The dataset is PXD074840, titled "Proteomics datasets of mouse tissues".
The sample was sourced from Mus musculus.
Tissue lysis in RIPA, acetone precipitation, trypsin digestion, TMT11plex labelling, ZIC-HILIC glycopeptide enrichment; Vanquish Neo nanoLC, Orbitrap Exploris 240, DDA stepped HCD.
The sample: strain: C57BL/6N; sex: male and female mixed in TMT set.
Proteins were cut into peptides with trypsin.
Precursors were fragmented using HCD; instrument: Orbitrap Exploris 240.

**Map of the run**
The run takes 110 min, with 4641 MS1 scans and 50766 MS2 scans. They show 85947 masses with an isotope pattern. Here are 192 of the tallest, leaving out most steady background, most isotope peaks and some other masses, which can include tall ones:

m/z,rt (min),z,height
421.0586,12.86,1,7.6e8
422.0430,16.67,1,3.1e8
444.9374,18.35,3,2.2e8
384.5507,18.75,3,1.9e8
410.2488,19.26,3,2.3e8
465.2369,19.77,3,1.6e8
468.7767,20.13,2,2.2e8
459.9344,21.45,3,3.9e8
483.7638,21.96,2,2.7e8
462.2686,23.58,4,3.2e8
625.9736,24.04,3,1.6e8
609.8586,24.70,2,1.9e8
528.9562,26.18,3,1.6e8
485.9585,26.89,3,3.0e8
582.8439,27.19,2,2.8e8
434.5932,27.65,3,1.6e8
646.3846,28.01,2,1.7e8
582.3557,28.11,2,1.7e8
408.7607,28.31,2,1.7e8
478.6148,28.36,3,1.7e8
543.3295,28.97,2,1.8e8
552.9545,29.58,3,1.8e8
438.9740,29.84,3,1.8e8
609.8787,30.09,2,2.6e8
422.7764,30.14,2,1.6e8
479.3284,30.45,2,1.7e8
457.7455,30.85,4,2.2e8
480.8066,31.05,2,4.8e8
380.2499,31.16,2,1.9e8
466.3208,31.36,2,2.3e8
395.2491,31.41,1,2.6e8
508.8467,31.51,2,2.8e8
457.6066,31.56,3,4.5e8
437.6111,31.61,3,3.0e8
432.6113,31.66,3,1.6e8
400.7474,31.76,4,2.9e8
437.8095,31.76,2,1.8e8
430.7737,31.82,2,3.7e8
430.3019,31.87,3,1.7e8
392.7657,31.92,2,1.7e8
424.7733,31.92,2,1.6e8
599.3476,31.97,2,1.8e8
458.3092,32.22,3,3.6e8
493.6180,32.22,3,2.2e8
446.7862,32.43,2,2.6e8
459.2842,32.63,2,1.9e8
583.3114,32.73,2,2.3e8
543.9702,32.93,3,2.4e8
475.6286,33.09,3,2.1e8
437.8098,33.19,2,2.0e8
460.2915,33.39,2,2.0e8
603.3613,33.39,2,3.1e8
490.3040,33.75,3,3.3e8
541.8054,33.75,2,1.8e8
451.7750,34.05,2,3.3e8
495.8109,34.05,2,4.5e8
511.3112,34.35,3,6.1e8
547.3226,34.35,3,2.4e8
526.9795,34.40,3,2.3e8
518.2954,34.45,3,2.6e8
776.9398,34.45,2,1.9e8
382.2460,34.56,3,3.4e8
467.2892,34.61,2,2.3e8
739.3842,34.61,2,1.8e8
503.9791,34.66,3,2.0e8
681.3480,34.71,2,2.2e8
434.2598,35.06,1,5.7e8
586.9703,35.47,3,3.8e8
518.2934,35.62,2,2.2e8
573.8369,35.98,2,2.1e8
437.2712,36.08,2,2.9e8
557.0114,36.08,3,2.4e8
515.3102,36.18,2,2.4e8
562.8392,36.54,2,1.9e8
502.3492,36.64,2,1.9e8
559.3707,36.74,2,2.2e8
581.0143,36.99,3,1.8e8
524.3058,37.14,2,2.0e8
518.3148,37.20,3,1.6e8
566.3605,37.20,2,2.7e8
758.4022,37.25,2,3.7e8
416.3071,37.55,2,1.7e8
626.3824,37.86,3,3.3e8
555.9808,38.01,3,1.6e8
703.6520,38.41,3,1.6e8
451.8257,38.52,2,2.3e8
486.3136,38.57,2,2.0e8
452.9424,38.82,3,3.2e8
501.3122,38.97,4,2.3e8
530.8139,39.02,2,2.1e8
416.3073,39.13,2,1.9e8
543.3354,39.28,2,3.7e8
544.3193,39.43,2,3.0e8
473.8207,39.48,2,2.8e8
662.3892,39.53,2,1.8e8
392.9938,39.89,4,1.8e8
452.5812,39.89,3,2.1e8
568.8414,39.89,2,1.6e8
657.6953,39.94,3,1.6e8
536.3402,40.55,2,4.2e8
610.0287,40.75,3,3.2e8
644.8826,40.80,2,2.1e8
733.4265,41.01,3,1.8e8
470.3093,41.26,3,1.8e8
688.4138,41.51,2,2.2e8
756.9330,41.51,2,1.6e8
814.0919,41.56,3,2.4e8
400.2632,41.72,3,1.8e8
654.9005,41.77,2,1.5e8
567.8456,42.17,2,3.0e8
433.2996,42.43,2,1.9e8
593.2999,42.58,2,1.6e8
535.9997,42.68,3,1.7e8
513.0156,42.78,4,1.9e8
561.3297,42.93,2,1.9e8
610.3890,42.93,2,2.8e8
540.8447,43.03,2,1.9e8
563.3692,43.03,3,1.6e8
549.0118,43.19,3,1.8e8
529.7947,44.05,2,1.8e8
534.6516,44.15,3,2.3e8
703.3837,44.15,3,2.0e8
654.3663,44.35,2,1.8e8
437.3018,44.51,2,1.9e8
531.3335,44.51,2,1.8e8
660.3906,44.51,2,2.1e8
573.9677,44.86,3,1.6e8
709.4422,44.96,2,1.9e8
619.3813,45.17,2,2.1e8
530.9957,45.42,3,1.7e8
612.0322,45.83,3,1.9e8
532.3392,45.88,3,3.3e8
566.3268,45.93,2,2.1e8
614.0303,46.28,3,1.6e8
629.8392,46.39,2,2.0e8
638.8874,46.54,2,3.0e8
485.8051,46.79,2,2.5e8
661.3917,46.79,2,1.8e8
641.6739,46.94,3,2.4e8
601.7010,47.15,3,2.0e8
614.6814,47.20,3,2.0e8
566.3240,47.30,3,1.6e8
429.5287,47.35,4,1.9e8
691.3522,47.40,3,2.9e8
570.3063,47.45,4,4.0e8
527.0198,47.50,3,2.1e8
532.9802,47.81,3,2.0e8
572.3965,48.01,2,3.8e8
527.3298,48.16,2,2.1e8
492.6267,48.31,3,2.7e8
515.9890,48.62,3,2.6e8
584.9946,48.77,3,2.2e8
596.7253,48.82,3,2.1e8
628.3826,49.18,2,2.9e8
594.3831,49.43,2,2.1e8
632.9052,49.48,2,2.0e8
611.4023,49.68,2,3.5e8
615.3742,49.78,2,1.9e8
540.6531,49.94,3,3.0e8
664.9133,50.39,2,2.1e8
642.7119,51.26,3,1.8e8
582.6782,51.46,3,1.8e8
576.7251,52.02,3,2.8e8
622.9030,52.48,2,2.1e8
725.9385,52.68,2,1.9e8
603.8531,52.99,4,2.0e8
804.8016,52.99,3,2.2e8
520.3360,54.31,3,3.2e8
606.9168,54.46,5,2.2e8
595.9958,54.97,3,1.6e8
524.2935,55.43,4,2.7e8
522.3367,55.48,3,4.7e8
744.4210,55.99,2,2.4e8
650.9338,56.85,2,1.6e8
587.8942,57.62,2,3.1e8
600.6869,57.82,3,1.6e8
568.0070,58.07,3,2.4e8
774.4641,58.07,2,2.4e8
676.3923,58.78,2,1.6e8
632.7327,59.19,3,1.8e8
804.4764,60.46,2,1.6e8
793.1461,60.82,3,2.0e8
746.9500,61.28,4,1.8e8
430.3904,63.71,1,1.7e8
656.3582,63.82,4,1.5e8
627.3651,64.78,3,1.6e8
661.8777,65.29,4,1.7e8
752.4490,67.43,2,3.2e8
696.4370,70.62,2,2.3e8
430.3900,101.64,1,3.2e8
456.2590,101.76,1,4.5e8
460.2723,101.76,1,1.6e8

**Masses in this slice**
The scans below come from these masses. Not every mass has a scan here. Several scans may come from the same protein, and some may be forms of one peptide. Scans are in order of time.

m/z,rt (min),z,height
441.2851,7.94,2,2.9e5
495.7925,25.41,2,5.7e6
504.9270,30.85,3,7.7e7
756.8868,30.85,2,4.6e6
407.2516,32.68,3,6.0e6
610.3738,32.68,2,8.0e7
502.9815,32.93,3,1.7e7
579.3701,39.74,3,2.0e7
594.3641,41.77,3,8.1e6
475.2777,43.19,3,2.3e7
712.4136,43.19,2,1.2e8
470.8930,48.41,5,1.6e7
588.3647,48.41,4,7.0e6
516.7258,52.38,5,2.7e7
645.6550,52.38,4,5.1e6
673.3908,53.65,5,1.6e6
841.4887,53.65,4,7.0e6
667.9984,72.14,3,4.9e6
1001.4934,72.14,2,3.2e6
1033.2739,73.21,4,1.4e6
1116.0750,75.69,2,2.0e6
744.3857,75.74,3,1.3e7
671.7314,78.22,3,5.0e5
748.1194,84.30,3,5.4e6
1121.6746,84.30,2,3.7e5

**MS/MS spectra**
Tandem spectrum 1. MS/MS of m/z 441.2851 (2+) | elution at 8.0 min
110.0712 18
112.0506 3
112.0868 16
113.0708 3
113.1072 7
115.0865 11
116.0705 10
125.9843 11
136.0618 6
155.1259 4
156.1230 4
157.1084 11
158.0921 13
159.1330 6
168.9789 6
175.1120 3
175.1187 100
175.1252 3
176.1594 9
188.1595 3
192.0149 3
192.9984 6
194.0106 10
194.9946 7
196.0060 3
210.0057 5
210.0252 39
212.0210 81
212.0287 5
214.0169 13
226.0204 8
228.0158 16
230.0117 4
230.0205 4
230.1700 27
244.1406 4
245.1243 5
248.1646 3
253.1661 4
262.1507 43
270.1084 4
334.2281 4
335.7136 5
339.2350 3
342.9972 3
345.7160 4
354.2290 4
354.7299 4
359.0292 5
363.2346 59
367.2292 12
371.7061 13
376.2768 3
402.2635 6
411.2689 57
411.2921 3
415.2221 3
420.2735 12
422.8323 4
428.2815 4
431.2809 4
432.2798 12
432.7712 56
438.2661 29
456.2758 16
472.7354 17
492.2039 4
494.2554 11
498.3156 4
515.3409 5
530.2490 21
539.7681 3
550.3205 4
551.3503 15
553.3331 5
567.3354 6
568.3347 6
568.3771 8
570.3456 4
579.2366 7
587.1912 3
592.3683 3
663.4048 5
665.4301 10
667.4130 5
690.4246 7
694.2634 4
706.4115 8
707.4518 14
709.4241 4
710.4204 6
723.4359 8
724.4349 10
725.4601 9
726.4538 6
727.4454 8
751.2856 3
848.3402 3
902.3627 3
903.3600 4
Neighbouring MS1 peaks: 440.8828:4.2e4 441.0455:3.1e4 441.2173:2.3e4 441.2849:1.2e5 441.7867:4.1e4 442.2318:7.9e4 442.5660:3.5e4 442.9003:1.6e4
Leading candidate: unassigned

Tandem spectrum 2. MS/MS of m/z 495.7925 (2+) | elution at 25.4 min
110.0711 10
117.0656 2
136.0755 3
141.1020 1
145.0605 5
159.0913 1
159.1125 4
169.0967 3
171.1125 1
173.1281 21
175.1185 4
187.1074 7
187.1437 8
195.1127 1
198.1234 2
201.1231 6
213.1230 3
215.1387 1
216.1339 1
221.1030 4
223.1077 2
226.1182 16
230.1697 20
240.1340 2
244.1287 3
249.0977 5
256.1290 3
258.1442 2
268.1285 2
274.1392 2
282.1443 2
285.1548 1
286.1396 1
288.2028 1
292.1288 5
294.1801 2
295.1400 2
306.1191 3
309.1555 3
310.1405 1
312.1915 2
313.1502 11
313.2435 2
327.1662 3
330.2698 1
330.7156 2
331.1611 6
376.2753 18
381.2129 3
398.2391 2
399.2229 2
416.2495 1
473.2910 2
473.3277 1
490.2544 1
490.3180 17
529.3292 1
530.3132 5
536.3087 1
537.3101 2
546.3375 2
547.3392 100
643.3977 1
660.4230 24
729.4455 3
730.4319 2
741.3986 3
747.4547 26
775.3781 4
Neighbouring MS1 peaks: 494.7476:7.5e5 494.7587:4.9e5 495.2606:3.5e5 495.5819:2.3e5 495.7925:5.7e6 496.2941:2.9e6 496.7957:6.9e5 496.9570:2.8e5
Leading candidate: GSVSLGNK(+229.16) (confidence 99%)
Fragment ions: 117.0656: a2, 145.0605: b2, 159.1125: internal SV-CO, 169.0967: internal SV-H2O, 171.1125: internal LG, 173.1281: internal SL-CO, 187.1074: internal SV, 201.1231: internal SL, 216.1339: a3, 226.1182: b3-H2O, 230.1697: whole tag, 240.1340: internal SLG-H2O, 244.1287: b3, 256.1290: internal SVS-H2O, 258.1442: internal SLG, 274.1392: internal SVS, 285.1548: internal LGN, 313.1502: b4-H2O, 330.7156: y4 2+, 331.1611: b4, 376.2753: y1, 473.2910: y2-NH3, 490.3180: y2, 529.3292: y3-H2O, 530.3132: y3-NH3, 547.3392: y3, 643.3977: y4-NH3, 660.4230: y4, 729.4455: y5-H2O, 730.4319: y5-NH3, 747.4547: y5

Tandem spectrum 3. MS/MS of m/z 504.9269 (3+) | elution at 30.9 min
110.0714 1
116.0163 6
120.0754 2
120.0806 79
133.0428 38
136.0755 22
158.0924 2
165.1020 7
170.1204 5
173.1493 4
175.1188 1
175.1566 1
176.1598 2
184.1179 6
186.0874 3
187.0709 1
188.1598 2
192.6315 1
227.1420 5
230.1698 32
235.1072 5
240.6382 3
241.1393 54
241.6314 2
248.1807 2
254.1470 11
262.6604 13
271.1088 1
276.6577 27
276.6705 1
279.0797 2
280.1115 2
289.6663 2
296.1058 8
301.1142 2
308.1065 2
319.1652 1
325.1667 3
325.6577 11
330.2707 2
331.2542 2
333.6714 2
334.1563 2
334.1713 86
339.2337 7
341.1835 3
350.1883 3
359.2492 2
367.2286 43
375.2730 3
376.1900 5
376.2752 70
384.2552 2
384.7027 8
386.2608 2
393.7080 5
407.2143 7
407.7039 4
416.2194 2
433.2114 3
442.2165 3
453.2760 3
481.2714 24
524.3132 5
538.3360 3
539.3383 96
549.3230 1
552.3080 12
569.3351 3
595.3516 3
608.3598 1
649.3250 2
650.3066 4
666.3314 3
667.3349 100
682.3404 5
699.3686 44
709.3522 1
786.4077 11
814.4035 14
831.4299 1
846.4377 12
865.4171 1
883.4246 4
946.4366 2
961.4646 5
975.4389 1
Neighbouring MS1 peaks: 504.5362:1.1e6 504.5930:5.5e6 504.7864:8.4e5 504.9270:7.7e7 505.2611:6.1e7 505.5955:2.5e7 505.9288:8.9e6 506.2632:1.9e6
Leading candidate: (+229.16)-HNADFC(+57.02)YK(+229.16) (confidence 99%)
Fragment ions: 110.0714: immonium H, 120.0806: immonium F, 133.0428: immonium C(cam), 136.0755: immonium Y, 158.0924: internal NA-CO, 184.1179: b1 2+, 186.0874: internal NA, 187.0709: internal AD, 230.1698: whole tag, 241.1393: b2 2+, 276.6577: b3 2+, 280.1115: internal FC(+57.02)-CO, 301.1142: internal NAD, 308.1065: internal FC(+57.02), 325.1667: b4-H2O 2+, 325.6577: b4-NH3 2+, 334.1713: b4 2+, 339.2337: a1, 350.1883: y3 2+, 359.2492: y1-NH3, 367.2286: b1, 376.2752: y1, 407.7039: b5 2+, 453.2760: a2, 481.2714: b2, 524.3132: a3, 539.3383: y2, 552.3080: b3, 649.3250: b4-H2O, 650.3066: b4-NH3, 667.3349: b4, 682.3404: y3-NH3, 699.3686: y3, 786.4077: a5, 814.4035: b5, 846.4377: y4, 961.4646: y5

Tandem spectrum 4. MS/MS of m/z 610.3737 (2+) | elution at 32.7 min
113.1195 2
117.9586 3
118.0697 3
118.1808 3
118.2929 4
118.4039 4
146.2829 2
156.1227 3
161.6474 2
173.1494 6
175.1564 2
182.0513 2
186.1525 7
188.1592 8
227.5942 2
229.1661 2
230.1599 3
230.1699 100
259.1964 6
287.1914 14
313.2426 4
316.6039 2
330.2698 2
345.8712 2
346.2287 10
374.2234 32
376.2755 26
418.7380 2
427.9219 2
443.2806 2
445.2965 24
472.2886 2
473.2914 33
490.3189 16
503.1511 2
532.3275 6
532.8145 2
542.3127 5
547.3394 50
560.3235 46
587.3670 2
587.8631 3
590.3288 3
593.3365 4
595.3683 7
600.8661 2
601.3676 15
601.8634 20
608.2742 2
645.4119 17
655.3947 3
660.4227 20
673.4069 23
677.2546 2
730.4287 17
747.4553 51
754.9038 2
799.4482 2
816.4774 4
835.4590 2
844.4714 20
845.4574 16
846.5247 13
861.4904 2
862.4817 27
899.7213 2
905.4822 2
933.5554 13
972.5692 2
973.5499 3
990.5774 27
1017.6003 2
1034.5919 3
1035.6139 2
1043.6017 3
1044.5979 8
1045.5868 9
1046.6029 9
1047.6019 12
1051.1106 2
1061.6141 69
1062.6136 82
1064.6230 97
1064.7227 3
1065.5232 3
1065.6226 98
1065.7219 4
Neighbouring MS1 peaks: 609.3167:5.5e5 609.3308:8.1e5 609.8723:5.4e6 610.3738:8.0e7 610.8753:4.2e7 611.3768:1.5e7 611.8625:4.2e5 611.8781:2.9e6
Relative to scan 2, this peptide measures about 229.16 Da heavier. Recurring here: scan 2's y1, y2, y3, y4 and y5. Moved by the same mass: scan 2's b2 to 374.2234, b3 to 473.2914, b4 to 560.3235.
Leading candidate: (+229.16)-GSVSLGNK(+229.16) (confidence 99%)
Fragment ions: 230.1699: whole tag, 259.1964: a1, 287.1914: b1, 346.2287: a2, 374.2234: b2, 376.2755: y1, 445.2965: a3, 473.2914: b3, 490.3189: y2, 532.3275: a4, 542.3127: b4-H2O, 547.3394: y3, 560.3235: b4, 601.3676: prec-H2O 2+, 601.8634: prec-NH3 2+, 645.4119: a5, 655.3947: b5-H2O, 660.4227: y4, 673.4069: b5, 730.4287: b6, 747.4553: y5, 816.4774: a7, 844.4714: b7, 846.5247: y6, 933.5554: y7

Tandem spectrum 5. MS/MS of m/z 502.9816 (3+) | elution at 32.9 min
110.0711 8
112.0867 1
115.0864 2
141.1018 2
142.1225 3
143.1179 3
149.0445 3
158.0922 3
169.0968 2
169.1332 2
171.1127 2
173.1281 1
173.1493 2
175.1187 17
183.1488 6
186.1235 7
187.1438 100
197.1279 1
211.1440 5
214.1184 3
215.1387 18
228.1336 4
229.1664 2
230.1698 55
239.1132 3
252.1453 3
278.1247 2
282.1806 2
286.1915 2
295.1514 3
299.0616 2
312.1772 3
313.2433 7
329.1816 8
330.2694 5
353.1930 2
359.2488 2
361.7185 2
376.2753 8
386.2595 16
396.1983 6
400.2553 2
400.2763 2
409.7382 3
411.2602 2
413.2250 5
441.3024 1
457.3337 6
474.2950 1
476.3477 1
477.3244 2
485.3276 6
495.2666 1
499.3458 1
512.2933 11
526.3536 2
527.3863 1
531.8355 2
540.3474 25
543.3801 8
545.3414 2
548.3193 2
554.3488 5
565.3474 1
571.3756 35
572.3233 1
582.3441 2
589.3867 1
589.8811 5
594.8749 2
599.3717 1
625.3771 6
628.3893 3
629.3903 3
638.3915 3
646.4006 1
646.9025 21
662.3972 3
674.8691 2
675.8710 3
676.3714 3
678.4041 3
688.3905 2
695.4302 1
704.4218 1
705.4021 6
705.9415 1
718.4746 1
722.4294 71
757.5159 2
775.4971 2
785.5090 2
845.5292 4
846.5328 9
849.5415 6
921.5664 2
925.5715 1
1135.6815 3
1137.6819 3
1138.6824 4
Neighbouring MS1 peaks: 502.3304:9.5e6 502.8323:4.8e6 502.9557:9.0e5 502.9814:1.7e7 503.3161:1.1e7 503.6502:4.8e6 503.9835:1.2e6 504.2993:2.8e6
Leading candidate: TLNVK(+229.16)PLVTHR (confidence 99%)
Fragment ions: 110.0711: immonium H, 112.0867: immonium R-NH3, 158.0922: y1-NH3, 175.1187: y1, 183.1488: internal PL-CO, 186.1235: internal NV-CO, 187.1438: a2, 197.1279: b2-H2O, 211.1440: internal PL, 214.1184: internal NV, 215.1387: b2, 228.1336: internal LN, 230.1698: whole tag, 239.1132: internal TH, 295.1514: y2-NH3, 312.1772: y2, 329.1816: b3, 361.7185: y6 2+, 396.1983: y3-NH3, 411.2602: internal PLVT, 413.2250: y3, 457.3337: internal VK(+229.16), 495.2666: y4-NH3, 512.2933: y4, 531.8355: y7-NH3 2+, 540.3474: y7 2+, 548.3193: internal PLVTH, 571.3756: internal NVK(+229.16), 589.8811: y8 2+, 625.3771: y5, 638.3915: y9-NH3 2+, 646.9025: y9 2+, 704.4218: y6-H2O, 705.4021: y6-NH3, 722.4294: y6, 757.5159: a5, 785.5090: b5

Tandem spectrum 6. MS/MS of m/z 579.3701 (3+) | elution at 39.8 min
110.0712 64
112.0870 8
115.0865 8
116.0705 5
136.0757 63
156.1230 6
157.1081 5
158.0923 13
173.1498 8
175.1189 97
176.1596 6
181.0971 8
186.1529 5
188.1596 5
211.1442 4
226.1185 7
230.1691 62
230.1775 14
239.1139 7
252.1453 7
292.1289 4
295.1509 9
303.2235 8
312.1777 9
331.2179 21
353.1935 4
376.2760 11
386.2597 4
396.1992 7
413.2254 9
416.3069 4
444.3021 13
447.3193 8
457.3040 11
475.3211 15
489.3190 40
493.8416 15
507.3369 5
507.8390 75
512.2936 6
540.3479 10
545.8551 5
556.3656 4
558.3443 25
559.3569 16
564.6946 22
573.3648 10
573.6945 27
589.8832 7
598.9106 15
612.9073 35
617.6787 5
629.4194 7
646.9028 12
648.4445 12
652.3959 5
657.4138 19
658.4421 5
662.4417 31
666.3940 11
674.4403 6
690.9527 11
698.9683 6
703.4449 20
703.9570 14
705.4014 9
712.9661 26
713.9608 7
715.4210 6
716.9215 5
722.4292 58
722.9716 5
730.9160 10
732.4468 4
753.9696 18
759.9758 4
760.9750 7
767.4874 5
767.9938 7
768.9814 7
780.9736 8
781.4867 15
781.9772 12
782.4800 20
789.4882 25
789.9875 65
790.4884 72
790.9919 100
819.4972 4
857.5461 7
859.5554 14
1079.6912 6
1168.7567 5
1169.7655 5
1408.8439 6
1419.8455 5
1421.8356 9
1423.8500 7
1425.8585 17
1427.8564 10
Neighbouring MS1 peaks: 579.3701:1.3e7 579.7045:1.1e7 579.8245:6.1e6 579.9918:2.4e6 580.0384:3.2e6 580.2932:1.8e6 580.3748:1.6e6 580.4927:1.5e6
Against scan 5, the neutral mass is about 229.17 Da heavier. Shared peaks include scan 5's y1, y2, y3, y4, y6, y7 2+, y8 2+ and y9 2+. Shifted by that mass: scan 5's b2 to 444.3021, b3 to 558.3443.
Leading candidate: (+229.16)-TLNVK(+229.16)PLVTHR (confidence 99%)
Fragment ions: 110.0712: immonium H, 112.0870: immonium R-NH3, 157.1081: y1-H2O, 158.0923: y1-NH3, 175.1189: y1, 211.1442: internal PL, 230.1691: whole tag, 239.1139: internal TH, 295.1509: y2-NH3, 303.2235: a1, 312.1777: y2, 331.2179: b1, 396.1992: y3-NH3, 413.2254: y3, 416.3069: a2, 444.3021: b2, 507.8390: b5 2+, 512.2936: y4, 540.3479: y7 2+, 556.3656: b6 2+, 558.3443: b3, 573.3648: prec-H2O 3+, 573.6945: prec-NH3 3+, 589.8832: y8 2+, 612.9073: b7 2+, 629.4194: a4, 646.9028: y9 2+, 657.4138: b4, 662.4417: b8 2+, 703.4449: y10 2+, 703.9570: b9-H2O 2+, 705.4014: y6-NH3, 712.9661: b9 2+, 722.4292: y6, 1079.6912: y7

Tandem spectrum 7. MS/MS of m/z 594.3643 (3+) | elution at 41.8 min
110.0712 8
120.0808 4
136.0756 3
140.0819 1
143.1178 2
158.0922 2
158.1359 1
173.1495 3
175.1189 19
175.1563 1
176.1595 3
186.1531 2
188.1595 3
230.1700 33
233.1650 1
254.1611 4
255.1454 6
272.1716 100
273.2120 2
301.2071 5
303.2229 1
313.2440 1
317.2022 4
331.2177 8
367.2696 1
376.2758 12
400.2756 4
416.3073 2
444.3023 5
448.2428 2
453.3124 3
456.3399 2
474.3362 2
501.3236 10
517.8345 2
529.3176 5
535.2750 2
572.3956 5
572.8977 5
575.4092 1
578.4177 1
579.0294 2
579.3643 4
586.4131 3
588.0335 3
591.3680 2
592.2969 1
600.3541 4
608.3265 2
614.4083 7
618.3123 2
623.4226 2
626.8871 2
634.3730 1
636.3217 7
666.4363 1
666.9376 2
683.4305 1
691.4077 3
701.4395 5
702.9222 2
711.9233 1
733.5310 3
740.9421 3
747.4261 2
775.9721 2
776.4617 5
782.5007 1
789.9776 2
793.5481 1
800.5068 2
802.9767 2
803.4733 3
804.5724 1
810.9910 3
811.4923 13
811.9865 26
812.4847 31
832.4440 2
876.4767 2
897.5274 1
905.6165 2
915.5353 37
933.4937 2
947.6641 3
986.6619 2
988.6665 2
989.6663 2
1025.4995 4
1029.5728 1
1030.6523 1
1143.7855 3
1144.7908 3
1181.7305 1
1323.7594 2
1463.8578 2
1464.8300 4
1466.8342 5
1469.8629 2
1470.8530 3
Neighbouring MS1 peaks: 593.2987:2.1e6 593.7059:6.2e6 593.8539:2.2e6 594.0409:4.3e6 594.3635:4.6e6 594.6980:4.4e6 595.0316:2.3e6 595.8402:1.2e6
Leading candidate: (+229.16)-AVEAFETAK(+229.16)K(+229.16) (confidence 99%)
Fragment ions: 120.0808: immonium F, 230.1700: whole tag, 273.2120: a1, 301.2071: b1, 367.2696: y2 2+, 376.2758: y1, 400.2756: b2, 453.3124: y4 2+, 501.3236: a3, 517.8345: y5 2+, 529.3176: b3, 591.3680: y6 2+, 600.3541: b4, 626.8871: y7 2+, 691.4077: y8 2+, 733.5310: y2, 740.9421: y9 2+, 747.4261: b5, 804.5724: y3, 905.6165: y4, 1181.7305: y6, 1463.8578: y9-NH3

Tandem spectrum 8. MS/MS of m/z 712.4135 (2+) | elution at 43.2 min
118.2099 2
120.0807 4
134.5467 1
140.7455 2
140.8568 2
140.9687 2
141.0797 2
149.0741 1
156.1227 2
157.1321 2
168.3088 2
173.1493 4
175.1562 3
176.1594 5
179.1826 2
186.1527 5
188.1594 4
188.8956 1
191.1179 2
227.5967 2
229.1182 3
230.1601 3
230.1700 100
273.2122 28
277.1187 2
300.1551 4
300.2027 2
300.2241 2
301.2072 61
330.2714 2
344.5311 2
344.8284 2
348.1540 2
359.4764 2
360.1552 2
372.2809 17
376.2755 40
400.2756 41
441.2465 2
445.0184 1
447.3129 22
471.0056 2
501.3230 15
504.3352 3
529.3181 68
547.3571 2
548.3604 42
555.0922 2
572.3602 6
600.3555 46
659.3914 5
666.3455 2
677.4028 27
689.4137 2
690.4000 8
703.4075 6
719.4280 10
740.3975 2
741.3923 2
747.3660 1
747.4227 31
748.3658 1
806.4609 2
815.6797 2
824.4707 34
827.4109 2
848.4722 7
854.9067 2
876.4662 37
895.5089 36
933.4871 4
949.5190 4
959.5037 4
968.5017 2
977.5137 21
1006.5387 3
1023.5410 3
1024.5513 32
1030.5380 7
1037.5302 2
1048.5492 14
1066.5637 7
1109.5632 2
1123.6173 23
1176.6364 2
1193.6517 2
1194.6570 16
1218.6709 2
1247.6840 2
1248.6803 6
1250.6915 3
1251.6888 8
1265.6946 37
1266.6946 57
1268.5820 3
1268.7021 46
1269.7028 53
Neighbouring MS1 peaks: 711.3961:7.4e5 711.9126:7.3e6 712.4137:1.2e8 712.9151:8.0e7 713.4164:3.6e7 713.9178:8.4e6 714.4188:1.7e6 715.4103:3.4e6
Relative to scan 7, this peptide measures about 357.26 Da lighter. Shared peaks include scan 7's b1, b2, b3, b4, b5 and y1. Moved by the same mass: that scan's y3 to 447.3129 (y2 here), y4 to 548.3604 (y3 here), y6 to 824.4707 (y5 here).
Leading candidate: (+229.16)-AVEAFETAK(+229.16) (confidence 99%)
Fragment ions: 120.0807: immonium F, 229.1182: internal VE, 230.1700: whole tag, 273.2122: a1, 277.1187: internal FE, 300.1551: internal VEA, 301.2072: b1, 348.1540: internal EAF, 372.2809: a2, 376.2755: y1, 400.2756: b2, 447.3129: y2, 501.3230: a3, 529.3181: b3, 548.3604: y3, 572.3602: a4, 600.3555: b4, 659.3914: y4-H2O, 677.4028: y4, 703.4075: prec-H2O 2+, 719.4280: a5, 747.4227: b5, 806.4609: y5-H2O, 824.4707: y5, 848.4722: a6, 876.4662: b6, 895.5089: y6, 949.5190: a7, 959.5037: b7-H2O, 977.5137: b7, 1006.5387: y7-H2O, 1024.5513: y7, 1030.5380: b8-H2O, 1048.5492: b8, 1123.6173: y8

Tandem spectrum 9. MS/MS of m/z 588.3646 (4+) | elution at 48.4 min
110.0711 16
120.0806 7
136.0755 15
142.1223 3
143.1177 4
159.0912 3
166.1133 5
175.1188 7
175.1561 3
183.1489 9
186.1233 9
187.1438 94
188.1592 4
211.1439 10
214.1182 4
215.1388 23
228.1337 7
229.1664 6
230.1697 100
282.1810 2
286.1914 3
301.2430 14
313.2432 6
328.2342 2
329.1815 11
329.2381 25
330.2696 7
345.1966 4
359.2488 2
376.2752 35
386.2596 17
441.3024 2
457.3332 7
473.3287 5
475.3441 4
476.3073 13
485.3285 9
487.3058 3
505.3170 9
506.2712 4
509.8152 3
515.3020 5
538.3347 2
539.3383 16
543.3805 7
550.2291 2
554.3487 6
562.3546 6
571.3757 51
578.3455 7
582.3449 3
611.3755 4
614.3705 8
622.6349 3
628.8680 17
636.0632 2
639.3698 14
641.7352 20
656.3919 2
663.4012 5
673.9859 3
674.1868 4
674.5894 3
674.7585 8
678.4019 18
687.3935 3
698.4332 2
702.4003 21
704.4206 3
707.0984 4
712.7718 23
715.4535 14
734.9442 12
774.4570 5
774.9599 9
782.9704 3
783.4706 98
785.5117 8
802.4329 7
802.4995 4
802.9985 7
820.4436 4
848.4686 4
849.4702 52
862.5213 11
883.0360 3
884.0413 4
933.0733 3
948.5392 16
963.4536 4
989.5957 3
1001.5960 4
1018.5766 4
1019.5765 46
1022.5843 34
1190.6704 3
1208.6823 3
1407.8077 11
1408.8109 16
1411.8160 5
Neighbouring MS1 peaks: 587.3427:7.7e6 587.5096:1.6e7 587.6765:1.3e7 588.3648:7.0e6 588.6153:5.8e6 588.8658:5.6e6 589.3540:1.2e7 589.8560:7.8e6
Relative to scan 5, the neutral mass is about 843.51 Da heavier. Shared peaks include scan 5's b2, b3 and b5. Shifted by that mass, divided by the ion's charge: that scan's y6 2+ to 783.4706 (y11 2+ here).
Leading candidate: TLNVK(+229.16)PLVTHRFPLEK(+229.16) (confidence 99%)
Fragment ions: 110.0711: immonium H, 120.0806: immonium F, 183.1489: internal PL-CO, 186.1233: internal NV-CO, 187.1438: a2, 211.1439: internal PL, 214.1182: internal NV, 215.1388: b2, 228.1337: internal LN, 230.1697: whole tag, 329.1815: b3, 359.2488: y1-NH3, 376.2752: y1, 457.3332: internal VK(+229.16), 487.3058: y2-H2O, 505.3170: y2, 509.8152: y6 2+, 571.3757: internal NVK(+229.16), 578.3455: y7 2+, 628.8680: y8 2+, 641.7352: y12 3+, 674.7585: y13 3+, 678.4019: y9 2+, 698.4332: y4-NH3, 704.4206: internal PLVTHR, 712.7718: y14 3+, 715.4535: y4, 734.9442: y10 2+, 774.9599: y11-NH3 2+, 783.4706: y11 2+, 785.5117: b5, 862.5213: y5, 1001.5960: y6-NH3

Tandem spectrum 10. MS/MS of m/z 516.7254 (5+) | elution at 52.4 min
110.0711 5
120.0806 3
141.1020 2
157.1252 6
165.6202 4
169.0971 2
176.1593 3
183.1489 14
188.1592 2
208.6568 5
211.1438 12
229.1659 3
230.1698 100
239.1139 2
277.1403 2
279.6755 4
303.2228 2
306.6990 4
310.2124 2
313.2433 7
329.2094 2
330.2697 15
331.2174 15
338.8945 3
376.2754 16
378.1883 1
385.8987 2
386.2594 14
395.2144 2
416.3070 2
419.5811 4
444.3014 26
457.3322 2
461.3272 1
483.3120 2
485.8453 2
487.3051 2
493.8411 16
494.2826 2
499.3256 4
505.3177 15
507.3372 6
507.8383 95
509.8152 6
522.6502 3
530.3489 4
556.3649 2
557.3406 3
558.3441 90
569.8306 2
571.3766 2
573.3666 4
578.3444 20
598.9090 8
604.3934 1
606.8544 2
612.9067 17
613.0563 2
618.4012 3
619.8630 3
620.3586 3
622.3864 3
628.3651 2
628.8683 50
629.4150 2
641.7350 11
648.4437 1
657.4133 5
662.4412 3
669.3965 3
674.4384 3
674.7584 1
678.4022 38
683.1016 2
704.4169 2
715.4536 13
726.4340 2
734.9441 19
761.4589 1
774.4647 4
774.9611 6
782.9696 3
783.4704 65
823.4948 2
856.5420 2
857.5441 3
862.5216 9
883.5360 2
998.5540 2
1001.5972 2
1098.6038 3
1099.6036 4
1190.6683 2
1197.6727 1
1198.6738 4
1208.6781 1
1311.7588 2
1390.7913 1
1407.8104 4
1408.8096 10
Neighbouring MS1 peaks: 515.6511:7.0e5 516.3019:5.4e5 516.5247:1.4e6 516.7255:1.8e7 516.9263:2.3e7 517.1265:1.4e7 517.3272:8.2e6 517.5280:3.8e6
Compared with scan 9, this peptide measures about 229.16 Da heavier. Recurring here: that scan's y6 2+, y7 2+, y8 2+, y9 2+, y10 2+, y11 2+, y12 3+ and y13 3+. Moved by the same mass: scan 9's b2 to 444.3014, b3 to 558.3441.
Leading candidate: (+229.16)-TLNVK(+229.16)PLVTHRFPLEK(+229.16) (confidence 99%)
Fragment ions: 110.0711: immonium H, 120.0806: immonium F, 183.1489: internal PL-CO, 211.1438: internal PL, 230.1698: whole tag, 239.1139: internal TH, 303.2228: a1, 310.2124: internal PLV, 331.2174: b1, 376.2754: y1, 385.8987: y7 3+, 395.2144: internal THR, 416.3070: a2, 419.5811: y8 3+, 444.3014: b2, 457.3322: internal VK(+229.16), 487.3051: y2-H2O, 494.2826: internal VTHR, 499.3256: b5-NH3 2+, 505.3177: y2, 507.8383: b5 2+, 509.8152: y6 2+, 522.6502: y11 3+, 530.3489: a3, 556.3649: b6 2+, 558.3441: b3, 569.8306: y7-NH3 2+, 571.3766: internal NVK(+229.16), 573.3666: b11 3+, 578.3444: y7 2+, 604.3934: b7-NH3 2+, 612.9067: b7 2+, 618.4012: y3, 619.8630: y8-H2O 2+, 620.3586: y8-NH3 2+, 622.3864: b12 3+, 628.8683: y8 2+, 629.4150: a4, 641.7350: y12 3+, 657.4133: b4, 662.4412: b8 2+, 669.3965: y9-H2O 2+, 674.7584: y13 3+, 678.4022: y9 2+, 704.4169: internal PLVTHR, 715.4536: y4, 726.4340: y10-NH3 2+, 734.9441: y10 2+, 774.4647: y11-H2O 2+, 774.9611: y11-NH3 2+, 783.4704: y11 2+, 862.5216: y5, 1001.5972: y6-NH3

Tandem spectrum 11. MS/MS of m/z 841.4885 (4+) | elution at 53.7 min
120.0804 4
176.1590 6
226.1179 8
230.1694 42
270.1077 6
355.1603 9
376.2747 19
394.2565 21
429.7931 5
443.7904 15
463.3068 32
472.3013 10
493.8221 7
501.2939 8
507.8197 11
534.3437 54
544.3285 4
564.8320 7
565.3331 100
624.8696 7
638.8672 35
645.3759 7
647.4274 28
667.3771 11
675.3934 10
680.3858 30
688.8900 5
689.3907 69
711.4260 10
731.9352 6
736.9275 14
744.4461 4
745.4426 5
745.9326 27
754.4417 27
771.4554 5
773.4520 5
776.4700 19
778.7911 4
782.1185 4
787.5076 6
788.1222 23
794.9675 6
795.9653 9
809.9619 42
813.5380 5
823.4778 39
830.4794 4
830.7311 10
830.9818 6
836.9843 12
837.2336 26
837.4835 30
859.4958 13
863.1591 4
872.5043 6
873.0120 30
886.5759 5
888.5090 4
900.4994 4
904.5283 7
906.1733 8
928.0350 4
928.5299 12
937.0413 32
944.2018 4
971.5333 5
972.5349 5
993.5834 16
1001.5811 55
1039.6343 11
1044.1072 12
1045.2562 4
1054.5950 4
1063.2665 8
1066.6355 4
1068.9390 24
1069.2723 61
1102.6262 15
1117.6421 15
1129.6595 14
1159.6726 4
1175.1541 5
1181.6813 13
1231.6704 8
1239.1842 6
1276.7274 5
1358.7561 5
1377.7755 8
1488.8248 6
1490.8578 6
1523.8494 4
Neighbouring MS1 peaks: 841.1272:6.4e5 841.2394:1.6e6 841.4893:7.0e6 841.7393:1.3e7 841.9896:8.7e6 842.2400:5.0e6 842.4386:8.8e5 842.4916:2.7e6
Leading candidate: (+229.16)-AK(+229.16)EVGADFTIQVGK(+229.16)ETPQEIASK(+229.16) (confidence 99%)
Fragment ions: 120.0804: immonium F, 226.1179: internal PQ, 230.1694: whole tag, 355.1603: internal PQE, 376.2747: y1, 394.2565: b3 2+, 443.7904: b4 2+, 463.3068: y2, 472.3013: b5 2+, 501.2939: y7 2+, 507.8197: b6 2+, 534.3437: y3, 544.3285: internal GK(+229.16)E, 565.3331: b7 2+, 638.8672: b8 2+, 645.3759: internal GK(+229.16)ET, 647.4274: y4, 680.3858: b9-H2O 2+, 689.3907: b9 2+, 711.4260: b14 3+, 736.9275: b10-H2O 2+, 745.9326: b10 2+, 754.4417: b15 3+, 776.4700: y5, 787.5076: b3, 788.1222: b16 3+, 794.9675: y10 2+, 809.9619: b11 2+, 823.4778: y11 2+, 836.9843: prec-H2O 4+, 837.2336: prec-NH3 4+, 837.4835: prec-NH3 4+ iso1, 859.4958: b12 2+, 863.1591: b18 3+, 873.0120: y12 2+, 886.5759: b4, 904.5283: y6, 906.1733: b19 3+, 928.0350: y13-H2O 2+, 928.5299: y13-NH3 2+, 937.0413: y13 2+, 993.5834: y14 2+, 1001.5811: y7, 1044.1072: y15 2+, 1066.6355: b14 2+, 1102.6262: y8, 1117.6421: y16 2+, 1129.6595: b7, 1175.1541: y17 2+, 1181.6813: b16 2+, 1231.6704: y9, 1239.1842: y19 2+, 1276.7274: b8, 1358.7561: b19 2+, 1377.7755: b9, 1490.8578: b10

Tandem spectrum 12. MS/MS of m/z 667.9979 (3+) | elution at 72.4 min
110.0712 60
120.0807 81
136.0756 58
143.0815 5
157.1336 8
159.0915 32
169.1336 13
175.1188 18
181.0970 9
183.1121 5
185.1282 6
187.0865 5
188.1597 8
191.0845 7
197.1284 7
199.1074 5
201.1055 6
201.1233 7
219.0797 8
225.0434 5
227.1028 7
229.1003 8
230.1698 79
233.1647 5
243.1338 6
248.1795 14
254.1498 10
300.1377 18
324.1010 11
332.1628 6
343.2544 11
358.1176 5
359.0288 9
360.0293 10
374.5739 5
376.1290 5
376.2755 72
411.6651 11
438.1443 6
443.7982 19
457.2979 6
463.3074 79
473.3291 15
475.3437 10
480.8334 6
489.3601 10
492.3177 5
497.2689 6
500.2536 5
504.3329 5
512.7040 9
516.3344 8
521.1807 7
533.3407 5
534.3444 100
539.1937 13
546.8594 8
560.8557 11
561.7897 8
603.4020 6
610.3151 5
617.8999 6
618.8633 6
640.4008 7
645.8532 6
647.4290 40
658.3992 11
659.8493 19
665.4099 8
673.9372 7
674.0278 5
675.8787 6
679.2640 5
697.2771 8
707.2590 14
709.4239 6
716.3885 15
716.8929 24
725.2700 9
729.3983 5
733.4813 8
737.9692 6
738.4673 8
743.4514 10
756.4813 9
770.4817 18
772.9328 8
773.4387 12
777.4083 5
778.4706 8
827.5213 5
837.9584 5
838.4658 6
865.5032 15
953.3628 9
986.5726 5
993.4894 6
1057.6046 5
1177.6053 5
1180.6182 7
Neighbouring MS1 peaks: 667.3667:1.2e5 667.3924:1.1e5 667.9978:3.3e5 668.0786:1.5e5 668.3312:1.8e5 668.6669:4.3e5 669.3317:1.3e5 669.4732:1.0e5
Leading candidate: YC(+57.02)NTWPMAISMLASK(+229.16) (confidence 99%)
Fragment ions: 136.0756: immonium Y, 159.0915: immonium W, 230.1698: whole tag, 300.1377: internal PMA, 324.1010: b2, 332.1628: internal ISM, 358.1176: internal C(+57.02)NT-H2O, 376.1290: internal C(+57.02)NT, 376.2755: y1, 438.1443: b3, 463.3074: y2, 500.2536: internal PMAIS, 516.3344: y3-H2O, 521.1807: b4-H2O, 534.3444: y3, 539.1937: b4, 647.4290: y4, 697.2771: a5, 707.2590: b5-H2O, 725.2700: b5, 778.4706: y5, 865.5032: y6, 953.3628: b7

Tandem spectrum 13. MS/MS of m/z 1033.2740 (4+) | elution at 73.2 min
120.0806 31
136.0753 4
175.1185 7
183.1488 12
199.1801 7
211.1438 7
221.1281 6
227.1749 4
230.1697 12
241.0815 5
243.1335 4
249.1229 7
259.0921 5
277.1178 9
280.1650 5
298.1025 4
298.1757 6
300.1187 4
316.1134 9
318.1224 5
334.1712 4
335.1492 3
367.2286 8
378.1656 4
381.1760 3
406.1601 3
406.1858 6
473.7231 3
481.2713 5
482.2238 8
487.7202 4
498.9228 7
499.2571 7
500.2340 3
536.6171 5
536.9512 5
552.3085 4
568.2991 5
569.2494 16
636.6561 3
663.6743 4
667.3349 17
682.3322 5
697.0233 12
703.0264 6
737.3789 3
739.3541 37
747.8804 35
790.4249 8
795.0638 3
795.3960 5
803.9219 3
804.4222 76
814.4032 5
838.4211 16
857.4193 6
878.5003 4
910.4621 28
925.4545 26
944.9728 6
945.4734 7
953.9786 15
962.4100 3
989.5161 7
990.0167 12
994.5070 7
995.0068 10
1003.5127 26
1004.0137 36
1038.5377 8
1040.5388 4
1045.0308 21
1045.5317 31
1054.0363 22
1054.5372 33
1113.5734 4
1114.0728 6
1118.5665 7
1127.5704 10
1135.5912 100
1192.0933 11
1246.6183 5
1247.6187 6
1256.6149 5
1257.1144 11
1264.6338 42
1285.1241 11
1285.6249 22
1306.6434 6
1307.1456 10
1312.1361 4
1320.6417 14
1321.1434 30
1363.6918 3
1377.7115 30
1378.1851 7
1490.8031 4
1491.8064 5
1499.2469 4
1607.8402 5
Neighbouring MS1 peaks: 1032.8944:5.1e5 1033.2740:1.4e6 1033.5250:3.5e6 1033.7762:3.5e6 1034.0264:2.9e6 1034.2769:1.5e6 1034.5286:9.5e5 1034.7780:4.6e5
Compared with scan 3, the neutral mass is about 2617.31 Da heavier. The peaks in common include that scan's b1, b2, b3, b4, b4 2+ and b5.
Leading candidate: (+229.16)-HNADFC(+57.02)YK(+229.16)LPDSVTFEEGALIEPLSVGIYAC(+57.02)R (confidence 99%)
Fragment ions: 120.0806: immonium F, 136.0753: immonium Y, 175.1185: y1, 183.1488: internal LP-CO, 199.1801: internal LI-CO, 211.1438: internal LP, 221.1281: internal TF-CO, 227.1749: internal LI, 230.1697: whole tag, 241.0815: internal EE-H2O, 243.1335: internal IE, 249.1229: internal TF, 259.0921: internal EE, 277.1178: internal FE, 280.1650: internal PLS-H2O, 298.1025: internal EEG-H2O, 298.1757: internal PLS, 300.1187: internal PDS, 316.1134: internal EEG, 318.1224: y2-NH3, 334.1712: b4 2+, 335.1492: y2, 367.2286: b1, 378.1656: internal TFE, 406.1601: internal FEE, 406.1858: y3, 481.2713: b2, 487.7202: b6 2+, 498.9228: b8 3+, 499.2571: b8 3+ iso1, 500.2340: internal PDSVT, 536.6171: b9 3+, 536.9512: b9 3+ iso1, 552.3085: b3, 568.2991: y10 2+, 569.2494: y4, 667.3349: b4, 682.3322: y5, 703.0264: b14 3+, 739.3541: y6, 747.8804: b8 2+, 795.0638: b16 3+, 795.3960: b16 3+ iso1, 804.4222: b9 2+, 814.4032: b5, 838.4211: y7, 910.4621: b11 2+, 925.4545: y8, 944.9728: b12-H2O 2+, 945.4734: b12-NH3 2+, 953.9786: b12 2+, 994.5070: b13-H2O 2+, 995.0068: b13-NH3 2+, 1003.5127: b13 2+, 1004.0137: b13 2+ iso1, 1038.5377: y9, 1045.0308: b14-H2O 2+, 1045.5317: b14-NH3 2+, 1054.0363: b14 2+, 1054.5372: b14 2+ iso1, 1118.5665: y10-NH3, 1127.5704: b15 2+, 1135.5912: y10, 1192.0933: b16 2+, 1246.6183: y11-H2O, 1247.6187: y11-H2O iso1, 1256.6149: b17 2+, 1257.1144: b17 2+ iso1, 1264.6338: y11, 1285.1241: b18 2+, 1285.6249: b18 2+ iso1, 1312.1361: b19-NH3 2+, 1320.6417: b19 2+, 1321.1434: b19 2+ iso1, 1377.7115: y12, 1490.8031: y13, 1491.8064: y13 iso1, 1607.8402: b9

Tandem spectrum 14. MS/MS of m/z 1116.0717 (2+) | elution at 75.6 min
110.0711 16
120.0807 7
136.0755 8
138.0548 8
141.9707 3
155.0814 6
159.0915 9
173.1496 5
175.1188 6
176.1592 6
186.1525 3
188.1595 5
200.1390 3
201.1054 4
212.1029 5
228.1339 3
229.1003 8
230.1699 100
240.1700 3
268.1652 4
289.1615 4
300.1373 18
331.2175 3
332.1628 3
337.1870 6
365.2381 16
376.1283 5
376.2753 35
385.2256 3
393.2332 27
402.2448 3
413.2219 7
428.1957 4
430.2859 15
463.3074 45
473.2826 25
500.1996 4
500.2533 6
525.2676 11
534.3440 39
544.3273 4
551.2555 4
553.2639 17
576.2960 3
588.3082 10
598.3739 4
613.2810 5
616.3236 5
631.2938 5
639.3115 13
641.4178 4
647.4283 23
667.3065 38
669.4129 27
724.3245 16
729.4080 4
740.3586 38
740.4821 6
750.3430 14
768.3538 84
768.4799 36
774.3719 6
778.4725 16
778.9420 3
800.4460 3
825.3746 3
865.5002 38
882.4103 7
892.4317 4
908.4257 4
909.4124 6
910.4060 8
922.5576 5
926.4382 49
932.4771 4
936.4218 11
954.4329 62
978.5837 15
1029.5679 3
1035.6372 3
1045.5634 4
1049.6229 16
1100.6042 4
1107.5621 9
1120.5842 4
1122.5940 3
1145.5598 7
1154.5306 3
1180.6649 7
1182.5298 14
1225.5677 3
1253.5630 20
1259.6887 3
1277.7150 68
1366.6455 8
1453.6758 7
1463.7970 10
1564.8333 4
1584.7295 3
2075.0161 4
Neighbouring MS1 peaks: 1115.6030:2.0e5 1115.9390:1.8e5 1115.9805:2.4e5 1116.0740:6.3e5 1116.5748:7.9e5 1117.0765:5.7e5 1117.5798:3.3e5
Compared with scan 12, this peptide measures about 229.16 Da heavier. The peaks in common include that scan's y1, y2, y3, y4, y5 and y6. Shifted by that mass: that scan's b2 to 553.2639, b3 to 667.3065, b4 to 768.3538, b5 to 954.4329, b7 to 1182.5298.
Leading candidate: (+229.16)-YC(+57.02)NTWPMAISMLASK(+229.16) (confidence 99%)
Fragment ions: 136.0755: immonium Y, 159.0915: immonium W, 201.1054: internal PM-CO, 229.1003: internal PM, 230.1699: whole tag, 300.1373: internal PMA, 332.1628: internal ISM, 365.2381: a1, 376.1283: internal C(+57.02)NT, 376.2753: y1, 393.2332: b1, 413.2219: internal PMAI, 463.3074: y2, 500.2533: internal PMAIS, 525.2676: a2, 534.3440: y3, 553.2639: b2, 631.2938: internal PMAISM, 639.3115: a3, 647.4283: y4, 667.3065: b3, 740.3586: a4, 750.3430: b4-H2O, 768.3538: b4, 778.4725: y5, 865.5002: y6, 926.4382: a5, 936.4218: b5-H2O, 954.4329: b5, 978.5837: y7, 1049.6229: y8, 1107.5621: prec-NH3 2+, 1154.5306: a7, 1180.6649: y9, 1182.5298: b7, 1225.5677: a8, 1253.5630: b8, 1277.7150: y10, 1366.6455: b9, 1453.6758: b10, 1463.7970: y11, 1564.8333: y12, 1584.7295: b11
Looks chimeric with: (+229.16)-TVPAAVPGIC(+57.02)FLSGGMSEEDATLNLNAINR, charge 3, m/z 1116.24; its peaks: 175.1188: y1, 289.1615: y2, 402.2448: y3, 430.2859: b2, 473.2826: y4, 598.3739: b4, 669.4129: b5, 768.4799: b6, 922.5576: b8, 1035.6372: b9

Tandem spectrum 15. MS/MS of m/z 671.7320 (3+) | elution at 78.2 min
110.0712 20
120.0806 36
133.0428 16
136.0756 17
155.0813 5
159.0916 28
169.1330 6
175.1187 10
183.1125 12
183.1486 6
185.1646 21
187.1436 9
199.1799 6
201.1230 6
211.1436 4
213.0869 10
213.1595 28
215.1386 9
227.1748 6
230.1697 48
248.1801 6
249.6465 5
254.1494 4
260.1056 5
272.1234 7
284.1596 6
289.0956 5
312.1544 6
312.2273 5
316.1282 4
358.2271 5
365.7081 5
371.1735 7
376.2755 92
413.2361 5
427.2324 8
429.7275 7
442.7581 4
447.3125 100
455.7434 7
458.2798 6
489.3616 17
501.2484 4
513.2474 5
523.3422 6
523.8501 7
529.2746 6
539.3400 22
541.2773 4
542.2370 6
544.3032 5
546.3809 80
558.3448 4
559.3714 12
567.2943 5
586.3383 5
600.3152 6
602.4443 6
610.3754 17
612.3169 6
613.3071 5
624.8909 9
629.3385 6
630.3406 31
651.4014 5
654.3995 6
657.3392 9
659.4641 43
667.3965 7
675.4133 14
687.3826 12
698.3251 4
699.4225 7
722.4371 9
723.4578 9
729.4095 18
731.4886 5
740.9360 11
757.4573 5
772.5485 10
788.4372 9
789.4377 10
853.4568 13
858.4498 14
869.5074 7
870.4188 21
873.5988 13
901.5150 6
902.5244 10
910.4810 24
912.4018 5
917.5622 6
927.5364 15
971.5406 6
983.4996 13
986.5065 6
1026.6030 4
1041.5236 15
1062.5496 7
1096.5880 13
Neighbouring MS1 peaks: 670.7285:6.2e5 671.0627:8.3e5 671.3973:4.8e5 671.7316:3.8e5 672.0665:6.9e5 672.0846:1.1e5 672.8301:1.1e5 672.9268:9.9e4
Leading candidate: VLVC(+57.02)GAGPVGMVTLLVAK(+229.16) (confidence 99%)
Fragment ions: 133.0428: immonium C(cam), 185.1646: a2, 213.1595: b2, 230.1697: whole tag, 254.1494: internal GPV, 289.0956: internal C(+57.02)GA, 312.2273: b3, 376.2755: y1, 447.3125: y2, 529.2746: b5, 546.3809: y3, 600.3152: b6, 657.3392: b7, 659.4641: y4, 772.5485: y5, 853.4568: b9, 873.5988: y6, 910.4810: b10, 1041.5236: b11

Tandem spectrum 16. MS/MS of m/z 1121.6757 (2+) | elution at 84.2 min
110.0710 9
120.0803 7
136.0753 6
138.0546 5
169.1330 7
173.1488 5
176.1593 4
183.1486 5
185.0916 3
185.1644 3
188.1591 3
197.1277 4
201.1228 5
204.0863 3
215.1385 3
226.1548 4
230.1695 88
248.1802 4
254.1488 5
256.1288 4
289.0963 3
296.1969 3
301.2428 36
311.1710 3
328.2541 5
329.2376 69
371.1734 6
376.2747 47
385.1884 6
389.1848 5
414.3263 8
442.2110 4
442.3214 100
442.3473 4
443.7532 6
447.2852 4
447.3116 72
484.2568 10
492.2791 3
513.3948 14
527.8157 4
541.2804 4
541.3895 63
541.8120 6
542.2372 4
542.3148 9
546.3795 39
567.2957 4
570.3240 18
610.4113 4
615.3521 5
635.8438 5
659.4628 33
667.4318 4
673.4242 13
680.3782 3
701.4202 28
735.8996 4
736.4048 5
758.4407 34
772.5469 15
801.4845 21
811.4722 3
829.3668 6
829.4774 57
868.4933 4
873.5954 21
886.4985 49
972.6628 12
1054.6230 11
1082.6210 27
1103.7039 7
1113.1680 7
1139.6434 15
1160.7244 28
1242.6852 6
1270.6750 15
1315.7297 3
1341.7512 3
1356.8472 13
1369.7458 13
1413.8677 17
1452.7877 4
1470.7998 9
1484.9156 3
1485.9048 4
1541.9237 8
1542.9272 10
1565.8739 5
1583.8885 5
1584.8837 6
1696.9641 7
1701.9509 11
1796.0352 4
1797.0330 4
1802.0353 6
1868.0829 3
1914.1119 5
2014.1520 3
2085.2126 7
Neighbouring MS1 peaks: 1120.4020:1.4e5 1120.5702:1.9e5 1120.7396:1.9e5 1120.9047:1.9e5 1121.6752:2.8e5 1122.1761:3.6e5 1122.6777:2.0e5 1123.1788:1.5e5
Compared with scan 15, the neutral mass is about 229.16 Da heavier. The peaks in common include that scan's y1, y2, y3, y4, y5 and y6. Shifted by that mass: that scan's b2 to 442.3214, b3 to 541.3895, b5 to 758.4407, b6 to 829.4774, b7 to 886.4985.
Leading candidate: (+229.16)-VLVC(+57.02)GAGPVGMVTLLVAK(+229.16) (confidence 99%)
Fragment ions: 169.1330: internal PV-CO, 197.1277: internal PV, 201.1228: internal VT, 215.1385: internal TL, 230.1695: whole tag, 254.1488: internal GPV, 289.0963: internal C(+57.02)GA, 301.2428: a1, 311.1710: internal GPVG, 329.2376: b1, 376.2747: y1, 385.1884: internal PVGM, 389.1848: internal GMVT, 414.3263: a2, 442.3214: b2, 447.3116: y2, 484.2568: internal PVGMV, 513.3948: a3, 541.3895: b3, 546.3795: y3, 659.4628: y4, 673.4242: a4, 701.4202: b4, 758.4407: b5, 772.5469: y5, 801.4845: a6, 811.4722: b6-H2O, 829.4774: b6, 868.4933: b7-H2O, 873.5954: y6, 886.4985: b7, 972.6628: y7, 1054.6230: a9, 1082.6210: b9, 1103.7039: y8, 1113.1680: prec-NH3 2+, 1139.6434: b10, 1160.7244: y9, 1242.6852: a11, 1270.6750: b11, 1341.7512: a12, 1356.8472: y11, 1369.7458: b12, 1413.8677: y12, 1452.7877: b13-H2O, 1470.7998: b13, 1484.9156: y13, 1541.9237: y14, 1542.9272: y14 iso1, 1565.8739: b14-H2O, 1583.8885: b14, 1584.8837: b14 iso1, 1696.9641: b15, 1701.9509: y15, 1796.0352: b16, 1797.0330: b16 iso1, 1914.1119: y17

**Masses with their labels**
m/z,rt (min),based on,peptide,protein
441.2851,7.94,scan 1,not assigned,-
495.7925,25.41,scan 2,GSVSLGNK(+229.16),Sord
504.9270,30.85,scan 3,(+229.16)-HNADFC(+57.02)YK(+229.16),Sord
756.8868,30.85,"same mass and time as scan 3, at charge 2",(+229.16)-HNADFC(+57.02)YK(+229.16),Sord
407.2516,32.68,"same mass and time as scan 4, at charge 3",(+229.16)-GSVSLGNK(+229.16),Sord
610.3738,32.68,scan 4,(+229.16)-GSVSLGNK(+229.16),Sord
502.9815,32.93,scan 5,TLNVK(+229.16)PLVTHR,Sord
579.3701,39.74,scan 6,(+229.16)-TLNVK(+229.16)PLVTHR,Sord
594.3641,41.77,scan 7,(+229.16)-AVEAFETAK(+229.16)K(+229.16),Sord
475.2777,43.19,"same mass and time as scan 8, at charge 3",(+229.16)-AVEAFETAK(+229.16),Sord
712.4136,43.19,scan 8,(+229.16)-AVEAFETAK(+229.16),Sord
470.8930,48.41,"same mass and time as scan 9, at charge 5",TLNVK(+229.16)PLVTHRFPLEK(+229.16),Sord
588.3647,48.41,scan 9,TLNVK(+229.16)PLVTHRFPLEK(+229.16),Sord
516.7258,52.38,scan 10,(+229.16)-TLNVK(+229.16)PLVTHRFPLEK(+229.16),Sord
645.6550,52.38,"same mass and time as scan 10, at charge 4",(+229.16)-TLNVK(+229.16)PLVTHRFPLEK(+229.16),Sord
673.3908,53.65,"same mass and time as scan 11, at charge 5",(+229.16)-AK(+229.16)EVGADFTIQVGK(+229.16)ETPQEIASK(+229.16),Sord
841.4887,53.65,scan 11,(+229.16)-AK(+229.16)EVGADFTIQVGK(+229.16)ETPQEIASK(+229.16),Sord
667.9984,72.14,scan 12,YC(+57.02)NTWPMAISMLASK(+229.16),Sord
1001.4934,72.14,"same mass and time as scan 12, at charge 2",YC(+57.02)NTWPMAISMLASK(+229.16),Sord
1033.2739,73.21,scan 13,(+229.16)-HNADFC(+57.02)YK(+229.16)LPDSVTFEEGALIEPLSVGIYAC(+57.02)R,Sord
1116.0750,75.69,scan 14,(+229.16)-YC(+57.02)NTWPMAISMLASK(+229.16),Sord
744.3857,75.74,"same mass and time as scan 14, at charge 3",(+229.16)-YC(+57.02)NTWPMAISMLASK(+229.16),Sord
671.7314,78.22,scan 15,VLVC(+57.02)GAGPVGMVTLLVAK(+229.16),Sord
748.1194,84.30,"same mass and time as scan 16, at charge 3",(+229.16)-VLVC(+57.02)GAGPVGMVTLLVAK(+229.16),Sord
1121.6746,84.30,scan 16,(+229.16)-VLVC(+57.02)GAGPVGMVTLLVAK(+229.16),Sord

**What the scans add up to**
- Scans 2, 3, 4, 5, 6, 7, 8, 9, 10, 11, 12, 13, 14, 15 and 16: 10 peptides of Sorbitol dehydrogenase (Sord, Q64442). These scans cover residues 135-166, 168-193, 213-235 and 300-340 of its 357 residues.